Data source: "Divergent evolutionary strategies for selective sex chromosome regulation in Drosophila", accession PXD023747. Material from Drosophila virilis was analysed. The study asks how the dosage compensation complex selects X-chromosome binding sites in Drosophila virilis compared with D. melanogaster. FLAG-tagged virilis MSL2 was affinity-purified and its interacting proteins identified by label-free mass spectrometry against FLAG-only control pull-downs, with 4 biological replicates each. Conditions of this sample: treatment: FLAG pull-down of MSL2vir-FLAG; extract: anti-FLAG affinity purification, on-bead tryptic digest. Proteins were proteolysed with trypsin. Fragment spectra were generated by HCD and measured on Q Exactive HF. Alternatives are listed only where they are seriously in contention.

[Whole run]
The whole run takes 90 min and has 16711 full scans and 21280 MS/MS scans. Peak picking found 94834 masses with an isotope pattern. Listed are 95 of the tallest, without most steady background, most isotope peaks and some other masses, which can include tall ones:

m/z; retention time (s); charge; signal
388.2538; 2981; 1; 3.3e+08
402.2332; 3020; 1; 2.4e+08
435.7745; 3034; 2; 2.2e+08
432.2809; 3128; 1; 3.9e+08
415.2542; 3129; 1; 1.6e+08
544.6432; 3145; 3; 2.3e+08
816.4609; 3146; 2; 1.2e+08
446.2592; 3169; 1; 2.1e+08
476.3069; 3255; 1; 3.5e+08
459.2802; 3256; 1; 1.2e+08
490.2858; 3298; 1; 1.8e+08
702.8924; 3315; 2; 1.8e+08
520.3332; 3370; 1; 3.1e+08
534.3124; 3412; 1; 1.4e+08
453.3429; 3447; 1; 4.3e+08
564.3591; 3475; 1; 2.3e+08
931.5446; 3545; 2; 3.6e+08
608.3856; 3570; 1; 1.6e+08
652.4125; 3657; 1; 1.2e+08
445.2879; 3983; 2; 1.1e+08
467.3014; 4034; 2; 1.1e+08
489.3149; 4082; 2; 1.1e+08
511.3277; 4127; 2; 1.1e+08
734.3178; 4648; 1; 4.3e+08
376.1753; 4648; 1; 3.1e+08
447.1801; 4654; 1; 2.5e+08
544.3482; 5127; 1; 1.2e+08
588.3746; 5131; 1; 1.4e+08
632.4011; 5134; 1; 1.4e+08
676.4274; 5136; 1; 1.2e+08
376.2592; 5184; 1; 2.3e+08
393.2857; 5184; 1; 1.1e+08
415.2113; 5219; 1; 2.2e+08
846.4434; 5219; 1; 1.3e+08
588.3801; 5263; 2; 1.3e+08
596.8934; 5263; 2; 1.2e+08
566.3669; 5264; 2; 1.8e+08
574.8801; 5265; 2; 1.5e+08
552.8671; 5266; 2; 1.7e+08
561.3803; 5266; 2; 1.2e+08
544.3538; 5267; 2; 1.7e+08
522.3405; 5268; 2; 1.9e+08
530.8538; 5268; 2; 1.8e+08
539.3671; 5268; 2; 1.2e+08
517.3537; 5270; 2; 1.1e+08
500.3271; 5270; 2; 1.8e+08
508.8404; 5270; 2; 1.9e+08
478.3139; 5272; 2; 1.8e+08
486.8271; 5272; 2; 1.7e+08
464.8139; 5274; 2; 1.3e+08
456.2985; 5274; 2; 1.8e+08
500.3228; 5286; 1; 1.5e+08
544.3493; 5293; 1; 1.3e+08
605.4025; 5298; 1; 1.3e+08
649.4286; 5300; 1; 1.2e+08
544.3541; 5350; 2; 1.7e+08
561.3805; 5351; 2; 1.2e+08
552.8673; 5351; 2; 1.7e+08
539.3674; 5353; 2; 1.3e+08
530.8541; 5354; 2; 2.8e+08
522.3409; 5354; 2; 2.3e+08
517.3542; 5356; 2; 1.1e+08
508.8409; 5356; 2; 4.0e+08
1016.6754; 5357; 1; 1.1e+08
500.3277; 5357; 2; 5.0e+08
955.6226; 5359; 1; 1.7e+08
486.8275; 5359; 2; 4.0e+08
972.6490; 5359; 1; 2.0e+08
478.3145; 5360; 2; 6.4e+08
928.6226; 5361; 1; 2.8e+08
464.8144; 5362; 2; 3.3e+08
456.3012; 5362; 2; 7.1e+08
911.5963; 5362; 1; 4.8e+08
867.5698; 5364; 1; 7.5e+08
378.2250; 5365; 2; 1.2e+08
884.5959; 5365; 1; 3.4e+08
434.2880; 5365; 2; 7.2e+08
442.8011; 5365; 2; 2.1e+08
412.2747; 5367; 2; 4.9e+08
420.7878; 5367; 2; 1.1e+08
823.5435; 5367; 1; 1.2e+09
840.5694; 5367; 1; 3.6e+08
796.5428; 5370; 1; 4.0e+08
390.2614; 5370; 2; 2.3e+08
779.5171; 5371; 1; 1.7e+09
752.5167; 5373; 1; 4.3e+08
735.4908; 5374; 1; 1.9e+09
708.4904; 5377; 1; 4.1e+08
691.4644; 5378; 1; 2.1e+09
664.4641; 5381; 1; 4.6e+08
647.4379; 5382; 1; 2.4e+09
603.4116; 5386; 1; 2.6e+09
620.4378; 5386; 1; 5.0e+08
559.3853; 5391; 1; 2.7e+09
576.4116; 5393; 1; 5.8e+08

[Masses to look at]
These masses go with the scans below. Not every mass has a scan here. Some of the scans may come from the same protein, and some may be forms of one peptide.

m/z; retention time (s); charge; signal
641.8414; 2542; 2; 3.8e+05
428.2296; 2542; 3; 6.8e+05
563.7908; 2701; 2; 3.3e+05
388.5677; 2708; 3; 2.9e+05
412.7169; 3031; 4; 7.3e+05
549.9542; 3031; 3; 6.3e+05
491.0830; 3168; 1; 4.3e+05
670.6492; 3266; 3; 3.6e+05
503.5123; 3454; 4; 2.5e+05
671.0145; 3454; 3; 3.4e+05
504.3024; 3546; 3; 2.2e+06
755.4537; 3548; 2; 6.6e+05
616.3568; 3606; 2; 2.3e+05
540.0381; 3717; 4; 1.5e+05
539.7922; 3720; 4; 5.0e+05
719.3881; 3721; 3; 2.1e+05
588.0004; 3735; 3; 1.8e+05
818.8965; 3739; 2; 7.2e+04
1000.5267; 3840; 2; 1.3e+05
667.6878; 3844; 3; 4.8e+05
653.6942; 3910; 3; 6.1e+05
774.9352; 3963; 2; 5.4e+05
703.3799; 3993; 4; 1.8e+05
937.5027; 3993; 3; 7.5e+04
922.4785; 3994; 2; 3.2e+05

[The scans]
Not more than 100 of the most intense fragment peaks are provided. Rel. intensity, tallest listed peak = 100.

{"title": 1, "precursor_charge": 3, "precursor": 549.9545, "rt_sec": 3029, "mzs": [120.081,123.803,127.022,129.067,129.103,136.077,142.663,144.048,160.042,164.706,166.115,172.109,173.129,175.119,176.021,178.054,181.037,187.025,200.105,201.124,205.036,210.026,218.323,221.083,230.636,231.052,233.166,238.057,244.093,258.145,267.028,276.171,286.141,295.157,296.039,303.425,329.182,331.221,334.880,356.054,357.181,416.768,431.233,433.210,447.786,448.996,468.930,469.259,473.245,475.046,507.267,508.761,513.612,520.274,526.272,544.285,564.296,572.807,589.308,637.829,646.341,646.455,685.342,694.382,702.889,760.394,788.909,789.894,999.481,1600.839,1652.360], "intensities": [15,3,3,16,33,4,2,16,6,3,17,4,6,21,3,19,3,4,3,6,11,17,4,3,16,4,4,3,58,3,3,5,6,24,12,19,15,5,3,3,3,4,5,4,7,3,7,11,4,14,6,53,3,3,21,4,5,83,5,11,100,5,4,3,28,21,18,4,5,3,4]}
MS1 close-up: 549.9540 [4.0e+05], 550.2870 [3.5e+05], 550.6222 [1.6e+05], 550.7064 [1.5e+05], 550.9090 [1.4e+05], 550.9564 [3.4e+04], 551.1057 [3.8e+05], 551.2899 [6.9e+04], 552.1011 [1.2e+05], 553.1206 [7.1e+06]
Annotated peaks: 175.119 (y1 +R); 331.221 (y2 +R); 166.115 (y2++); 230.636 (y3++ +E); 589.308 (y4 +E); 295.157 (y4++); 473.245 (y7++ +QLD); 508.761 (y8++ +A); 572.807 (y9++ +K); 646.341 (y10++ +F); 702.889 (y11++ +L); 468.930 (y11+++); 760.394 (y12++ +D); 507.267 (y12+++); 788.909 (y13++ +G); 526.272 (y13+++); 129.067 (b2 +AG); 244.093 (b3 +D); 357.181 (b4 +L); 999.481 (y8-NH3); 564.296 (y9-NH3++); 637.829 (y10-NH3++); 694.382 (y11-NH3++); 329.182 (a4); 544.285 (precursor-NH3+++); 172.109 (internal AQ-CO); 200.105 (internal AQ); 276.171 (internal FK); 286.141 (internal GDL); 433.210 (internal GDLF); 120.081 (imm(F))
Best candidate: AGDLFKAQLDEERR [firm]
Protein: ATP-dependent RNA helicase (Dvir\GJ19298, B4M1G4)

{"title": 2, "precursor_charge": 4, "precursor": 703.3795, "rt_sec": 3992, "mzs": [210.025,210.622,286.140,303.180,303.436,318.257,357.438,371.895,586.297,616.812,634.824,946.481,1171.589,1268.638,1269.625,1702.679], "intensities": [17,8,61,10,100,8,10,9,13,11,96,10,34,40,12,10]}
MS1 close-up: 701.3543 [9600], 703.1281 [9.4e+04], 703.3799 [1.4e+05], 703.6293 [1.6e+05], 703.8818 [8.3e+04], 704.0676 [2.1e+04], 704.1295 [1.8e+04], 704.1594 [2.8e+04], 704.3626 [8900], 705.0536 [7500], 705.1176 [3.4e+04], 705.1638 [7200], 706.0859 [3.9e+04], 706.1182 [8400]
Annotated peaks: 946.481 (y8); 1171.589 (y10 +PQ); 586.297 (y10++); 1268.638 (y11 +P); 634.824 (y11++); 286.140 (b3 +GID)
Best candidate: GIDVPDIKLVVQYTPPQTTADFVHR picked at isotope +1 [tentative]
Protein: ATP-dependent RNA helicase (Dvir\GJ19298, B4M1G4), if the peptide is right

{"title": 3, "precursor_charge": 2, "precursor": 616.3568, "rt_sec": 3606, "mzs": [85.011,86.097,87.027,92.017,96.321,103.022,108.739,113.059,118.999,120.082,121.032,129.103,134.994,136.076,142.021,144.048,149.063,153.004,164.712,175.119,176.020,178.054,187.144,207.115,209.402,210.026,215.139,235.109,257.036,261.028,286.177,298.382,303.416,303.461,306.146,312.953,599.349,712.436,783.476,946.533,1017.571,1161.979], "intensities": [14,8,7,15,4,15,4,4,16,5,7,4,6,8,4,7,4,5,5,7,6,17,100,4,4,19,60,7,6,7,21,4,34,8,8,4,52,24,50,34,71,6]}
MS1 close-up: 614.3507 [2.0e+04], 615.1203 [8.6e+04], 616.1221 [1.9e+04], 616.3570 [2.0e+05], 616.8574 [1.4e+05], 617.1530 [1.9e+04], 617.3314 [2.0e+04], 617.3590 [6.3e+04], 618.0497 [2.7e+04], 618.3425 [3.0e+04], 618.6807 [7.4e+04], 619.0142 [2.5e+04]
Annotated peaks: 175.119 (y1 +R); 599.349 (y5); 712.436 (y6 +L); 783.476 (y7 +A); 946.533 (y8 +Y); 1017.571 (y9 +A); 215.139 (b2 +TL); 286.177 (b3 +A); 187.144 (a2); 207.115 (internal AY-CO); 235.109 (internal AY); 306.146 (internal AYA); 86.097 (imm(L/I)); 136.076 (imm(Y))
Best candidate: TLAYALPVVER [firm]
Protein: ATP-dependent RNA helicase (Dvir\GJ19298, B4M1G4)

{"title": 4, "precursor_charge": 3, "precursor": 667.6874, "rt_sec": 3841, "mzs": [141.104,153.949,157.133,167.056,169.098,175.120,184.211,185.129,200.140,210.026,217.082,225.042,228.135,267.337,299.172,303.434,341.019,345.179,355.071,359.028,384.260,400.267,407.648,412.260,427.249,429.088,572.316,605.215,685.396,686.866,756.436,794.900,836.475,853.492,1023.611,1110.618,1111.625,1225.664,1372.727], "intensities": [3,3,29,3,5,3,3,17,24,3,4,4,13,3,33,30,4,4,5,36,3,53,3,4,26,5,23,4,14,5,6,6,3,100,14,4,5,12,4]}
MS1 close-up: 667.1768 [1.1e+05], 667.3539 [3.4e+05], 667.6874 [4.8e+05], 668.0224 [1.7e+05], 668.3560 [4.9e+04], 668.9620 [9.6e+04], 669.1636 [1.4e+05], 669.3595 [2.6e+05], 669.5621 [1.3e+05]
Annotated peaks: 175.120 (y1 +R); 400.267 (y3 +PK); 572.316 (y5 +GD); 685.396 (y6 +I); 756.436 (y7 +A); 853.492 (y8 +P); 427.249 (y8++); 1110.618 (y11 +SGL); 1225.664 (y12 +D); 1372.727 (y13 +F); 686.866 (y13++); 794.900 (y15++ +SE); 185.129 (b2 +AL); 299.172 (b3 +N); 412.260 (b4 +I); 836.475 (y8-NH3); 157.133 (a2); 384.260 (a4); 141.104 (internal PA-CO); 169.098 (internal PA); 200.140 (internal LN-CO); 217.082 (internal SE); 228.135 (internal LN); 1111.625 (y11 isotope)
Best candidate: ALNISEFDSGLPAIGDPKR picked at isotope +1 [firm]
Protein: ATP-dependent RNA helicase (Dvir\GJ19298, B4M1G4)

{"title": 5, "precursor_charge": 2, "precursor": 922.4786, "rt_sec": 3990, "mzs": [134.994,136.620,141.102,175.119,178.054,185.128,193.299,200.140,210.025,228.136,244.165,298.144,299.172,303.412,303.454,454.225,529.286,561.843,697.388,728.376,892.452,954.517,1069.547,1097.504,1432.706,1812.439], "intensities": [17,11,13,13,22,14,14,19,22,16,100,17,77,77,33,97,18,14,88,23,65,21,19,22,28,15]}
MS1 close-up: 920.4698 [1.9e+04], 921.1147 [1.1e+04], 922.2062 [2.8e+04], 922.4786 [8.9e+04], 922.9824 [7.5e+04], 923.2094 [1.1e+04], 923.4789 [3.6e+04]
Annotated peaks: 244.165 (y2 +PK); 697.388 (y7); 954.517 (y10 +SGL); 1069.547 (y11 +D); 1432.706 (y14 +SEF); 185.128 (b2 +AL); 299.172 (b3 +N)
Best candidate: ALNISEFDSGLPAIGDPK [good]
Protein: ATP-dependent RNA helicase (Dvir\GJ19298, B4M1G4)

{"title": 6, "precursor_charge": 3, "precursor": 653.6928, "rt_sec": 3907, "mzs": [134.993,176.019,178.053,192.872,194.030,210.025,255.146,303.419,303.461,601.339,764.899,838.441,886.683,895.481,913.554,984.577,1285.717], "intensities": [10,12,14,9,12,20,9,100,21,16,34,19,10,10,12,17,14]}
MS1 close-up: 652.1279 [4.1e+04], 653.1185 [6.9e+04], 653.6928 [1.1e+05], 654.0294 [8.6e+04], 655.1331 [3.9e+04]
Annotated peaks: 601.339 (y5); 913.554 (y8 +ALK); 1285.717 (y12); 764.899 (y14++ +DQ); 838.441 (y15++ +F)
Best candidate: IGLFDQSDVAALKQLGQR [good]
Protein: ATP-dependent RNA helicase (Dvir\GJ19298, B4M1G4)

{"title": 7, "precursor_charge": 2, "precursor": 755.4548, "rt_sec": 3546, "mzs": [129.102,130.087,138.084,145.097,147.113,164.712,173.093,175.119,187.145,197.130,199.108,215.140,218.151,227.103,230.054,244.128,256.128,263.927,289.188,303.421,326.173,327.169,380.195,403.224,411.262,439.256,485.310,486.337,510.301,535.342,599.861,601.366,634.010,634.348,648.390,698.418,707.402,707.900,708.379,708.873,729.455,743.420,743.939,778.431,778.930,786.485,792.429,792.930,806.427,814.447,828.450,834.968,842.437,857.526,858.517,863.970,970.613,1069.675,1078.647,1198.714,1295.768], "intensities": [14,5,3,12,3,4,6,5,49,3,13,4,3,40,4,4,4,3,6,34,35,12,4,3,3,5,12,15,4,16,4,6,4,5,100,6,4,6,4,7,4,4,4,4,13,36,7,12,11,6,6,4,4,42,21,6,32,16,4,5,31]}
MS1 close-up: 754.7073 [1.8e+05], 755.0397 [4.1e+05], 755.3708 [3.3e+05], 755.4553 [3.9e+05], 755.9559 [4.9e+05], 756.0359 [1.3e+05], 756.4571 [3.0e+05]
Annotated peaks: 175.119 (y1 +R); 486.337 (y4 +VLV); 601.366 (y5 +D); 729.455 (y6 +K); 786.485 (y7 +G); 857.526 (y8 +A); 970.613 (y9 +L); 1069.675 (y10 +V); 535.342 (y10++); 1198.714 (y11 +E); 599.861 (y11++); 1295.768 (y12 +P); 648.390 (y12++); 215.140 (b2 +TI); 197.130 (b2-H2O); 187.145 (a2); 199.108 (internal PE-CO); 227.103 (internal PE); 244.128 (internal KD); 326.173 (internal PEV); 439.256 (internal IPEV)
Best candidate: TIPEVLAGKDVLVR [firm]
Protein: ATP-dependent RNA helicase (Dvir\GJ19298, B4M1G4)

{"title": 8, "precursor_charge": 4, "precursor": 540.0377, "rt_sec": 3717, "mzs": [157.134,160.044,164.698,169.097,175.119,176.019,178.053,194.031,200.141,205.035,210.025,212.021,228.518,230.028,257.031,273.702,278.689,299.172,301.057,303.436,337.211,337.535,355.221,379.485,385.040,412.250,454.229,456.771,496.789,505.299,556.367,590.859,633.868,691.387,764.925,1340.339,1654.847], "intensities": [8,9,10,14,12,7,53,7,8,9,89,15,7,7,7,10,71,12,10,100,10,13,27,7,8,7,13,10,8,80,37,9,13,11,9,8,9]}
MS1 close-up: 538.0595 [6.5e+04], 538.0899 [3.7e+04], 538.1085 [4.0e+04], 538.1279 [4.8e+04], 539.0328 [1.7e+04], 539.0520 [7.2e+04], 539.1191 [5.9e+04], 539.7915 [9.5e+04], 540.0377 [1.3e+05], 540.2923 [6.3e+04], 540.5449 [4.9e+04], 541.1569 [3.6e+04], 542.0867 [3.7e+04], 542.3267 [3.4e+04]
Annotated peaks: 175.119 (y1 +R); 556.367 (y4 +PKR); 278.689 (y4++); 456.771 (y8++); 505.299 (y9++ +P); 633.868 (y12++ +SGL); 691.387 (y13++ +D); 764.925 (y14++ +F); 299.172 (b3 +ALN); 412.250 (b4 +I); 496.789 (y9-NH3++); 157.134 (a2); 454.229 (internal PAIGD)
Best candidate: ALNISEFDSGLPAIGDPKRR picked at isotope +1 [tentative] / ALN(+0.98)ISEFDSGLPAIGDPKRR [speculative]
Protein: ATP-dependent RNA helicase (Dvir\GJ19298, B4M1G4)

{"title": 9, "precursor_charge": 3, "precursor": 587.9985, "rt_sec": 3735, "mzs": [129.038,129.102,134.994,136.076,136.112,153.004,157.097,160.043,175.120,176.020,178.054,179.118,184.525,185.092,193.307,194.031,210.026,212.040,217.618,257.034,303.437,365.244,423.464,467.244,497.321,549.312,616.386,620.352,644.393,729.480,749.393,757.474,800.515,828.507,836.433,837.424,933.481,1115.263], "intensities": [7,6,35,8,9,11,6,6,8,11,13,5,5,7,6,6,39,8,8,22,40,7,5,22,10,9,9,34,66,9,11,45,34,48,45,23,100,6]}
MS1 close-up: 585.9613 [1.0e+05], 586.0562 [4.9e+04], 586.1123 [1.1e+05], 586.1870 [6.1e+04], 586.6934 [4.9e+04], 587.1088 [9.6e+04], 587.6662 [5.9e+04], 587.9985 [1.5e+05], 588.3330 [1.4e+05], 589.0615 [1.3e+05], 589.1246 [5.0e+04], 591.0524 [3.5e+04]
Annotated peaks: 175.120 (y1 +R); 549.312 (y4 +QFV); 620.352 (y5 +A); 749.393 (y6 +E); 836.433 (y7 +S); 933.481 (y8 +P); 467.244 (y8++); 497.321 (b5); 644.393 (b6 +F); 757.474 (b7 +L); 828.507 (b8 +A); 729.480 (a7); 800.515 (a8); 157.097 (internal PS-CO); 185.092 (internal PS)
Best candidate: GRAVLFLAPSEAQFVR picked at isotope +1 [firm]
Protein: ATP-dependent RNA helicase (Dvir\GJ19298, B4M1G4)

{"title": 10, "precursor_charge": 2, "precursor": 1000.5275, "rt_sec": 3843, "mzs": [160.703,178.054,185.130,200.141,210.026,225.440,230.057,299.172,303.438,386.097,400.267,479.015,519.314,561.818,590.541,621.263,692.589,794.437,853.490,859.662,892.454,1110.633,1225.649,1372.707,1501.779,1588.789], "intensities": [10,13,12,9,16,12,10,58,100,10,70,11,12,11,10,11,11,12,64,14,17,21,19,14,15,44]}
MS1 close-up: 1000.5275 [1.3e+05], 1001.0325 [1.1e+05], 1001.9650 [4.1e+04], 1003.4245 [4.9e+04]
Compared with scan 5, the neutral mass is about 156.10 Da heavier. Recurring here: scan 5's b2 and b3. Moved by the same mass: scan 5's y2 to 400.267 (y3 here), y7 to 853.490 (y8 here), y10 to 1110.633 (y11 here), y11 to 1225.649 (y12 here), y14 to 1588.789 (y15 here).
Annotated peaks: 400.267 (y3 +PKR); 853.490 (y8); 1110.633 (y11 +SGL); 1225.649 (y12 +D); 1372.707 (y13 +F); 1501.779 (y14 +E); 1588.789 (y15 +S); 185.130 (b2 +AL); 299.172 (b3 +N)
Best candidate: ALNISEFDSGLPAIGDPKR [firm]
Protein: ATP-dependent RNA helicase (Dvir\GJ19298, B4M1G4)

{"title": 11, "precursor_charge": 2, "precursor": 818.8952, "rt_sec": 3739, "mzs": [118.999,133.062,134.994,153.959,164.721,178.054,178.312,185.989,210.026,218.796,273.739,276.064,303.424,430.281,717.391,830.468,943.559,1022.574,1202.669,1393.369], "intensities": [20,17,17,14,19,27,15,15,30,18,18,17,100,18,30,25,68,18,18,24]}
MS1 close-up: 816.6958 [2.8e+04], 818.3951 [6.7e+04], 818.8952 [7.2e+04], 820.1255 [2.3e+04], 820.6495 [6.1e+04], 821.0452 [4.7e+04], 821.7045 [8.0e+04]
Annotated peaks: 430.281 (y4); 717.391 (y7 +ATD); 830.468 (y8 +L); 943.559 (y9 +L); 1202.669 (y11 +C(+57.02)V); 276.064 (b2 +DC(+57.02))
Best candidate: DC(+57.02)ASC(+57.02)VLLATDVVGR picked at isotope +1 [good]
Protein: ATP-dependent RNA helicase (Dvir\GJ19298, B4M1G4)

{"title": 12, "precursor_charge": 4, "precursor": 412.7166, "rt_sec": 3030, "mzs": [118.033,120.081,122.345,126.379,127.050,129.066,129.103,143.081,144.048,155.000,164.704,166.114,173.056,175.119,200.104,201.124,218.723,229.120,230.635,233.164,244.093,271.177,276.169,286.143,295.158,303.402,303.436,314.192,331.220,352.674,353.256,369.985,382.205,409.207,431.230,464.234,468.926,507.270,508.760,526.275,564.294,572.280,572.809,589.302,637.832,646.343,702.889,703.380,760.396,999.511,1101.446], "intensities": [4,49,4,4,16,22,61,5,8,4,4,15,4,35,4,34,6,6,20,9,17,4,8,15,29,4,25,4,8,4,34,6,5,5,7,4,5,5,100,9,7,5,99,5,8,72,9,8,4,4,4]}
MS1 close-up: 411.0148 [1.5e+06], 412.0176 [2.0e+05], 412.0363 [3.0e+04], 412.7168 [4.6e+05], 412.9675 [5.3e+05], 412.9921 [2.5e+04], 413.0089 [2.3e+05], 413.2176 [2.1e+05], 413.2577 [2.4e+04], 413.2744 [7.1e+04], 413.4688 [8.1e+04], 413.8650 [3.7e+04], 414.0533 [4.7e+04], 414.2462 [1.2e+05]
The same neutral mass as scan 1, in a different charge state and at about the same time. Recurring here: that scan's y8++, y9++, y10++, y11++, y11+++, y12++, y12+++ and y13+++.
Annotated peaks: 175.119 (y1 +R); 331.220 (y2 +R); 166.114 (y2++); 230.635 (y3++ +E); 589.302 (y4 +E); 295.158 (y4++); 352.674 (y5++ +D); 508.760 (y8++ +AQL); 572.809 (y9++ +K); 382.205 (y9+++); 646.343 (y10++ +F); 431.230 (y10+++); 702.889 (y11++ +L); 468.926 (y11+++); 760.396 (y12++ +D); 507.270 (y12+++); 526.275 (y13+++ +G); 129.066 (b2 +AG); 244.093 (b3 +D); 703.380 (b7); 314.192 (y2-NH3); 572.280 (y4-NH3); 464.234 (y7-H2O++); 564.294 (y9-NH3++); 637.832 (y10-NH3++); 173.056 (internal GD); 200.104 (internal AQ); 201.124 (internal DL-CO); 229.120 (internal DL); 276.169 (internal FK); 120.081 (imm(F))
Best candidate: AGDLFKAQLDEERR [firm]
Protein: ATP-dependent RNA helicase (Dvir\GJ19298, B4M1G4)

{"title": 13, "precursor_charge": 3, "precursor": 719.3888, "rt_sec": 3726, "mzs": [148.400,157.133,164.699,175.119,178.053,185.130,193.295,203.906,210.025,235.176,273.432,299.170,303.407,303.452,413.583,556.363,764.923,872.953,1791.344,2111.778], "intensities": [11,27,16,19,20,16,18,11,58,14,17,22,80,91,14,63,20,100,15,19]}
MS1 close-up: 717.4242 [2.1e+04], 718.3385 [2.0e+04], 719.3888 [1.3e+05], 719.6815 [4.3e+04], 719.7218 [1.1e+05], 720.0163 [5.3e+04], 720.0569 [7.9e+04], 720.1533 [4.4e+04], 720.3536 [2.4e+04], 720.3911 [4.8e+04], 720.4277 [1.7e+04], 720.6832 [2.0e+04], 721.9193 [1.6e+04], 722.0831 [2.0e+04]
Against scan 10, the neutral mass is about 156.10 Da heavier. Shared peaks include scan 10's b2 and b3. Shifted by that mass: scan 10's y3 to 556.363 (y4 here).
Annotated peaks: 175.119 (y1 +R); 556.363 (y4 +PKR); 764.923 (y14++); 872.953 (y16++ +SE); 185.130 (b2 +AL); 299.170 (b3 +N); 157.133 (a2)
Best candidate: ALNISEFDSGLPAIGDPKRR [good]
Protein: ATP-dependent RNA helicase (Dvir\GJ19298, B4M1G4)

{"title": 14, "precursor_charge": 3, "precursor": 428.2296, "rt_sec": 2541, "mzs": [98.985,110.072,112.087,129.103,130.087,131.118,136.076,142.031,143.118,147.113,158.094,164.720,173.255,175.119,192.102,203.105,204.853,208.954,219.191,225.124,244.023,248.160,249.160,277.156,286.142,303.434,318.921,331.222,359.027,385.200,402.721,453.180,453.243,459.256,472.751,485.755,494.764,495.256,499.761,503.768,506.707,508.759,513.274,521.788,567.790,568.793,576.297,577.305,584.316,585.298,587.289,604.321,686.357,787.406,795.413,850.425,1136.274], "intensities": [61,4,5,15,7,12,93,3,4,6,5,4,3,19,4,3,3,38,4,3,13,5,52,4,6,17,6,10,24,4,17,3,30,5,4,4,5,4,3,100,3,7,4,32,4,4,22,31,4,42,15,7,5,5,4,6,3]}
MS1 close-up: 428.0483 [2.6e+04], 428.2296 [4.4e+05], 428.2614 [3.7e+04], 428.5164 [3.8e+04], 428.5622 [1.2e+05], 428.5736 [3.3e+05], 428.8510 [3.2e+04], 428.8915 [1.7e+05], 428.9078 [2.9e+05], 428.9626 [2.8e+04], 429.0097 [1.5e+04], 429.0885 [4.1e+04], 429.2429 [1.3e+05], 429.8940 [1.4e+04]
Annotated peaks: 175.119 (y1 +R); 331.222 (y2 +R); 604.321 (y5 +SGE); 402.721 (y7++ +TV); 453.243 (y8++ +T); 503.768 (y9++ +T); 585.298 (y10++ +Y); 277.156 (b2 +LY); 158.094 (y1-NH3); 587.289 (y5-NH3); 686.357 (y6-NH3); 787.406 (y7-NH3); 494.764 (y9-H2O++); 495.256 (y9-NH3++); 576.297 (y10-H2O++); 249.160 (a2); 203.105 (internal TT); 112.087 (imm(R-NH3)); 136.076 (imm(Y))
Best candidate: LYTTTVSGERR [firm]
Protein: ATP-dependent RNA helicase (Dvir\GJ19298, B4M1G4)

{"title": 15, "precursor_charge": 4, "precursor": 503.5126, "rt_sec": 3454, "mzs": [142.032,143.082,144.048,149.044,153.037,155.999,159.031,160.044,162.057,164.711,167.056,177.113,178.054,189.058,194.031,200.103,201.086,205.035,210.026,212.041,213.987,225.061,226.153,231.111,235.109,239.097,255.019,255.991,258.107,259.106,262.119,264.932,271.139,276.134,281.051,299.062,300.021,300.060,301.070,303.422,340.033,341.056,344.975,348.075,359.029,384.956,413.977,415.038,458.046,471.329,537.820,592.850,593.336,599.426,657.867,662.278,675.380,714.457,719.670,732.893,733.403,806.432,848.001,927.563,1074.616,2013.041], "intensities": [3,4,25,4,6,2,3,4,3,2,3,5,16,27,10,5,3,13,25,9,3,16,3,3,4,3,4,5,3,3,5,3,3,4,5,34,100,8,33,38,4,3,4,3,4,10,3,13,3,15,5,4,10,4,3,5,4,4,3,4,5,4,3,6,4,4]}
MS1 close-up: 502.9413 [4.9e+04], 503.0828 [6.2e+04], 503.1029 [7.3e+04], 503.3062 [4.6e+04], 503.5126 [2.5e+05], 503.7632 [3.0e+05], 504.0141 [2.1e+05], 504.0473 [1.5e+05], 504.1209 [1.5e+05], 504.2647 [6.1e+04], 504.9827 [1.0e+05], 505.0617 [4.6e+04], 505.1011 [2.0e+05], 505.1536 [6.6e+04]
Annotated peaks: 471.329 (y4); 599.426 (y5 +K); 714.457 (y6 +D); 927.563 (y8 +NV); 537.820 (y9++ +F); 675.380 (y11++ +FQ); 732.893 (y12++ +D); 806.432 (y13++ +F); 143.082 (b2 +AA); 200.103 (b3 +G); 271.139 (b4 +A); 662.278 (b7 +EFD); 592.850 (y10-H2O++); 593.336 (y10-NH3++)
Best candidate: AAGAEFDFQFNVDKPKVK [good]
Protein: ATP-dependent RNA helicase (Dvir\GJ19298, B4M1G4)

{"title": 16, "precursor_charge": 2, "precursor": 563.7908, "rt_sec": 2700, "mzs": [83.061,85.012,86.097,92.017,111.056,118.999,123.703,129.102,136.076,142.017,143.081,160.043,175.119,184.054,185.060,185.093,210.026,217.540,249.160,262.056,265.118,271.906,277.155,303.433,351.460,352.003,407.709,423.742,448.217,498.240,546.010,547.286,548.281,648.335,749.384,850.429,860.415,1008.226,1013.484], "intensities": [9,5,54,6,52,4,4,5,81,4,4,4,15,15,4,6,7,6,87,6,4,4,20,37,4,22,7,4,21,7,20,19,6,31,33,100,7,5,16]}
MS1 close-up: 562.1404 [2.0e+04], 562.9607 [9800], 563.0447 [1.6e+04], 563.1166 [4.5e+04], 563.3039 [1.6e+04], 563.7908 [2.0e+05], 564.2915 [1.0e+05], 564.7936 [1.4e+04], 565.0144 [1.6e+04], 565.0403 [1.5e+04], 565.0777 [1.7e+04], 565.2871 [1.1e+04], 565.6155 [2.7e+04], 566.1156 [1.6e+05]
Compared with scan 14, the neutral mass is about 156.10 Da lighter. The peaks in common include that scan's b2 and y1. Moved by the same mass: scan 14's y5 to 448.217 (y4 here).
Annotated peaks: 175.119 (y1 +R); 448.217 (y4 +SGE); 547.286 (y5 +V); 648.335 (y6 +T); 749.384 (y7 +T); 850.429 (y8 +T); 1013.484 (y9 +Y); 277.155 (b2 +LY); 498.240 (y9-H2O++); 249.160 (a2); 265.118 (internal YT); 86.097 (imm(L/I)); 136.076 (imm(Y))
Best candidate: LYTTTVSGER [firm]
Protein: ATP-dependent RNA helicase (Dvir\GJ19298, B4M1G4)

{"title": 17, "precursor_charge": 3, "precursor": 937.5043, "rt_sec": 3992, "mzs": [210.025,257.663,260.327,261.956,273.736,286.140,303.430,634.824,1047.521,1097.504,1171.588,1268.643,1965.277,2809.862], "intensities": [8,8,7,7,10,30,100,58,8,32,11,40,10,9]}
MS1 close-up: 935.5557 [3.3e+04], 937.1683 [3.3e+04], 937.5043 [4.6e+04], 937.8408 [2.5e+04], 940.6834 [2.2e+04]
Annotated peaks: 1171.588 (y10); 1268.643 (y11 +P); 634.824 (y11++); 286.140 (b3 +GID)
Best candidate: GIDVPDIKLVVQYTPPQTTADFVHR picked at isotope +1 [tentative]
Protein: ATP-dependent RNA helicase (Dvir\GJ19298, B4M1G4), if the peptide is right

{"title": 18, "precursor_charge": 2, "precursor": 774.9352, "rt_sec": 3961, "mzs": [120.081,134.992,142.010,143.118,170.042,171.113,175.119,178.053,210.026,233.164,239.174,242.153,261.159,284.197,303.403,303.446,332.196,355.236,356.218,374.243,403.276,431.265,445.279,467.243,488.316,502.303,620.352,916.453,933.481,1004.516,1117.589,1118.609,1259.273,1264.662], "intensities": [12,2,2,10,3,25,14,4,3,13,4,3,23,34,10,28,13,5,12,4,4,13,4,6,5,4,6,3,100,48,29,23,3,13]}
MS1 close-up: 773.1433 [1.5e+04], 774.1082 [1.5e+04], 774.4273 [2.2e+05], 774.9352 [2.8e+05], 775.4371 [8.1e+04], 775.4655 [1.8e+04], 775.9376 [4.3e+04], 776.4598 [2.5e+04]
Annotated peaks: 175.119 (y1 +R); 620.352 (y5); 933.481 (y8 +PSE); 467.243 (y8++); 1004.516 (y9 +A); 1264.662 (y11 +FL); 171.113 (b2 +AV); 284.197 (b3 +L); 431.265 (b4 +F); 916.453 (y8-NH3); 143.118 (a2); 233.164 (internal LF-CO); 261.159 (internal LF); 332.196 (internal FLA); 374.243 (internal LFL); 445.279 (internal LFLA); 120.081 (imm(F))
Best candidate: AVLFLAPSEAQFVR picked at isotope +1 [firm]
Protein: ATP-dependent RNA helicase (Dvir\GJ19298, B4M1G4)

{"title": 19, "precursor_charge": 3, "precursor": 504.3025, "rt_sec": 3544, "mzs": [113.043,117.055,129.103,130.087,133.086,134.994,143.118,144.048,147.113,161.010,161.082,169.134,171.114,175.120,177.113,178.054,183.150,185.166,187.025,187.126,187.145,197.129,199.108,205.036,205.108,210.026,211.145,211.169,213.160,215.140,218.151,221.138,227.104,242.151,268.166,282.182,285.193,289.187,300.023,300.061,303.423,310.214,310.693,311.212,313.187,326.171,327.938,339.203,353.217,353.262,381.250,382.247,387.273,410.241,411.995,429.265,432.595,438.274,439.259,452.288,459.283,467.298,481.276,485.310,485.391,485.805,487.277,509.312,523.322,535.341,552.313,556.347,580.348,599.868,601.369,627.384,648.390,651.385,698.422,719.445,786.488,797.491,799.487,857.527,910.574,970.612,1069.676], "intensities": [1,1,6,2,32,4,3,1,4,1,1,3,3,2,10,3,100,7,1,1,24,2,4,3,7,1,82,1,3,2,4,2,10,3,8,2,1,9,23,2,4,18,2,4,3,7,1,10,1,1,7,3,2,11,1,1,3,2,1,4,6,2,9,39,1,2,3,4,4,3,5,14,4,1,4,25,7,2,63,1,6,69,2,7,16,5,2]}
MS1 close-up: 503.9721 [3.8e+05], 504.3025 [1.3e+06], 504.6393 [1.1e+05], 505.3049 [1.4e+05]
Annotated peaks: 175.120 (y1 +R); 387.273 (y3 +LV); 601.369 (y5 +DV); 786.488 (y7 +GK); 857.527 (y8 +A); 429.265 (y8++); 970.612 (y9 +L); 485.805 (y9++); 1069.676 (y10 +V); 535.341 (y10++); 599.868 (y11++ +E); 648.390 (y12++ +P); 432.595 (y12+++); 215.140 (b2 +TI); 197.129 (b2-H2O); 187.145 (a2)
Best candidate: TIPEVLAGKDVLVR picked at isotope +1 [good]
Protein: ATP-dependent RNA helicase (Dvir\GJ19298, B4M1G4)

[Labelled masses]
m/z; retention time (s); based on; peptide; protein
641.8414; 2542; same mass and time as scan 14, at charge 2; LYTTTVSGERR; ATP-dependent RNA helicase (B4M1G4)
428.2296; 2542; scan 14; LYTTTVSGERR; ATP-dependent RNA helicase (B4M1G4)
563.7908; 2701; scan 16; LYTTTVSGER; ATP-dependent RNA helicase (B4M1G4)
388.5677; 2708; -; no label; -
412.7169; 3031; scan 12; AGDLFKAQLDEERR; ATP-dependent RNA helicase (B4M1G4)
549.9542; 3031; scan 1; AGDLFKAQLDEERR; ATP-dependent RNA helicase (B4M1G4)
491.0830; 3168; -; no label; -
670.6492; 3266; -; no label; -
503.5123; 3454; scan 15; AAGAEFDFQFNVDKPKVK; ATP-dependent RNA helicase (B4M1G4)
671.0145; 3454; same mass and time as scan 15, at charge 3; AAGAEFDFQFNVDKPKVK; ATP-dependent RNA helicase (B4M1G4)
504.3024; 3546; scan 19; TIPEVLAGKDVLVR picked at isotope +1; ATP-dependent RNA helicase (B4M1G4)
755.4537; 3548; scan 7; TIPEVLAGKDVLVR; ATP-dependent RNA helicase (B4M1G4)
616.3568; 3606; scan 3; TLAYALPVVER; ATP-dependent RNA helicase (B4M1G4)
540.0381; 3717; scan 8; ALNISEFDSGLPAIGDPKRR picked at isotope +1 (uncertain); ATP-dependent RNA helicase (B4M1G4)
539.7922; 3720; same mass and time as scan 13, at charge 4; ALNISEFDSGLPAIGDPKRR; ATP-dependent RNA helicase (B4M1G4)
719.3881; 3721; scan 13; ALNISEFDSGLPAIGDPKRR; ATP-dependent RNA helicase (B4M1G4)
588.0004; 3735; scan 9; GRAVLFLAPSEAQFVR picked at isotope +1; ATP-dependent RNA helicase (B4M1G4)
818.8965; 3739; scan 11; DC(+57.02)ASC(+57.02)VLLATDVVGR picked at isotope +1; ATP-dependent RNA helicase (B4M1G4)
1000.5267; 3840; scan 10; ALNISEFDSGLPAIGDPKR; ATP-dependent RNA helicase (B4M1G4)
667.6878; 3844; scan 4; ALNISEFDSGLPAIGDPKR picked at isotope +1; ATP-dependent RNA helicase (B4M1G4)
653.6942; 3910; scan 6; IGLFDQSDVAALKQLGQR; ATP-dependent RNA helicase (B4M1G4)
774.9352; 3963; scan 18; AVLFLAPSEAQFVR picked at isotope +1; ATP-dependent RNA helicase (B4M1G4)
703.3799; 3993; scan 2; GIDVPDIKLVVQYTPPQTTADFVHR picked at isotope +1 (uncertain); ATP-dependent RNA helicase (B4M1G4), if the peptide is right
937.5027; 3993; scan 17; GIDVPDIKLVVQYTPPQTTADFVHR picked at isotope +1 (uncertain); ATP-dependent RNA helicase (B4M1G4), if the peptide is right
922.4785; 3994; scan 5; ALNISEFDSGLPAIGDPK; ATP-dependent RNA helicase (B4M1G4)

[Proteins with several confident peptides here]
- Scans 1, 3, 4, 5, 6, 7, 8, 9, 10, 11, 12, 13, 14, 15, 16, 18 and 19: 13 peptides of ATP-dependent RNA helicase (Dvir\GJ19298, B4M1G4). These scans cover residues 34-51, 181-194, 232-249, 293-306, 314-324, 640-654, 690-705, 842-852 and 892-911 of its 914 residues. Scans 2 and 17 may belong here too.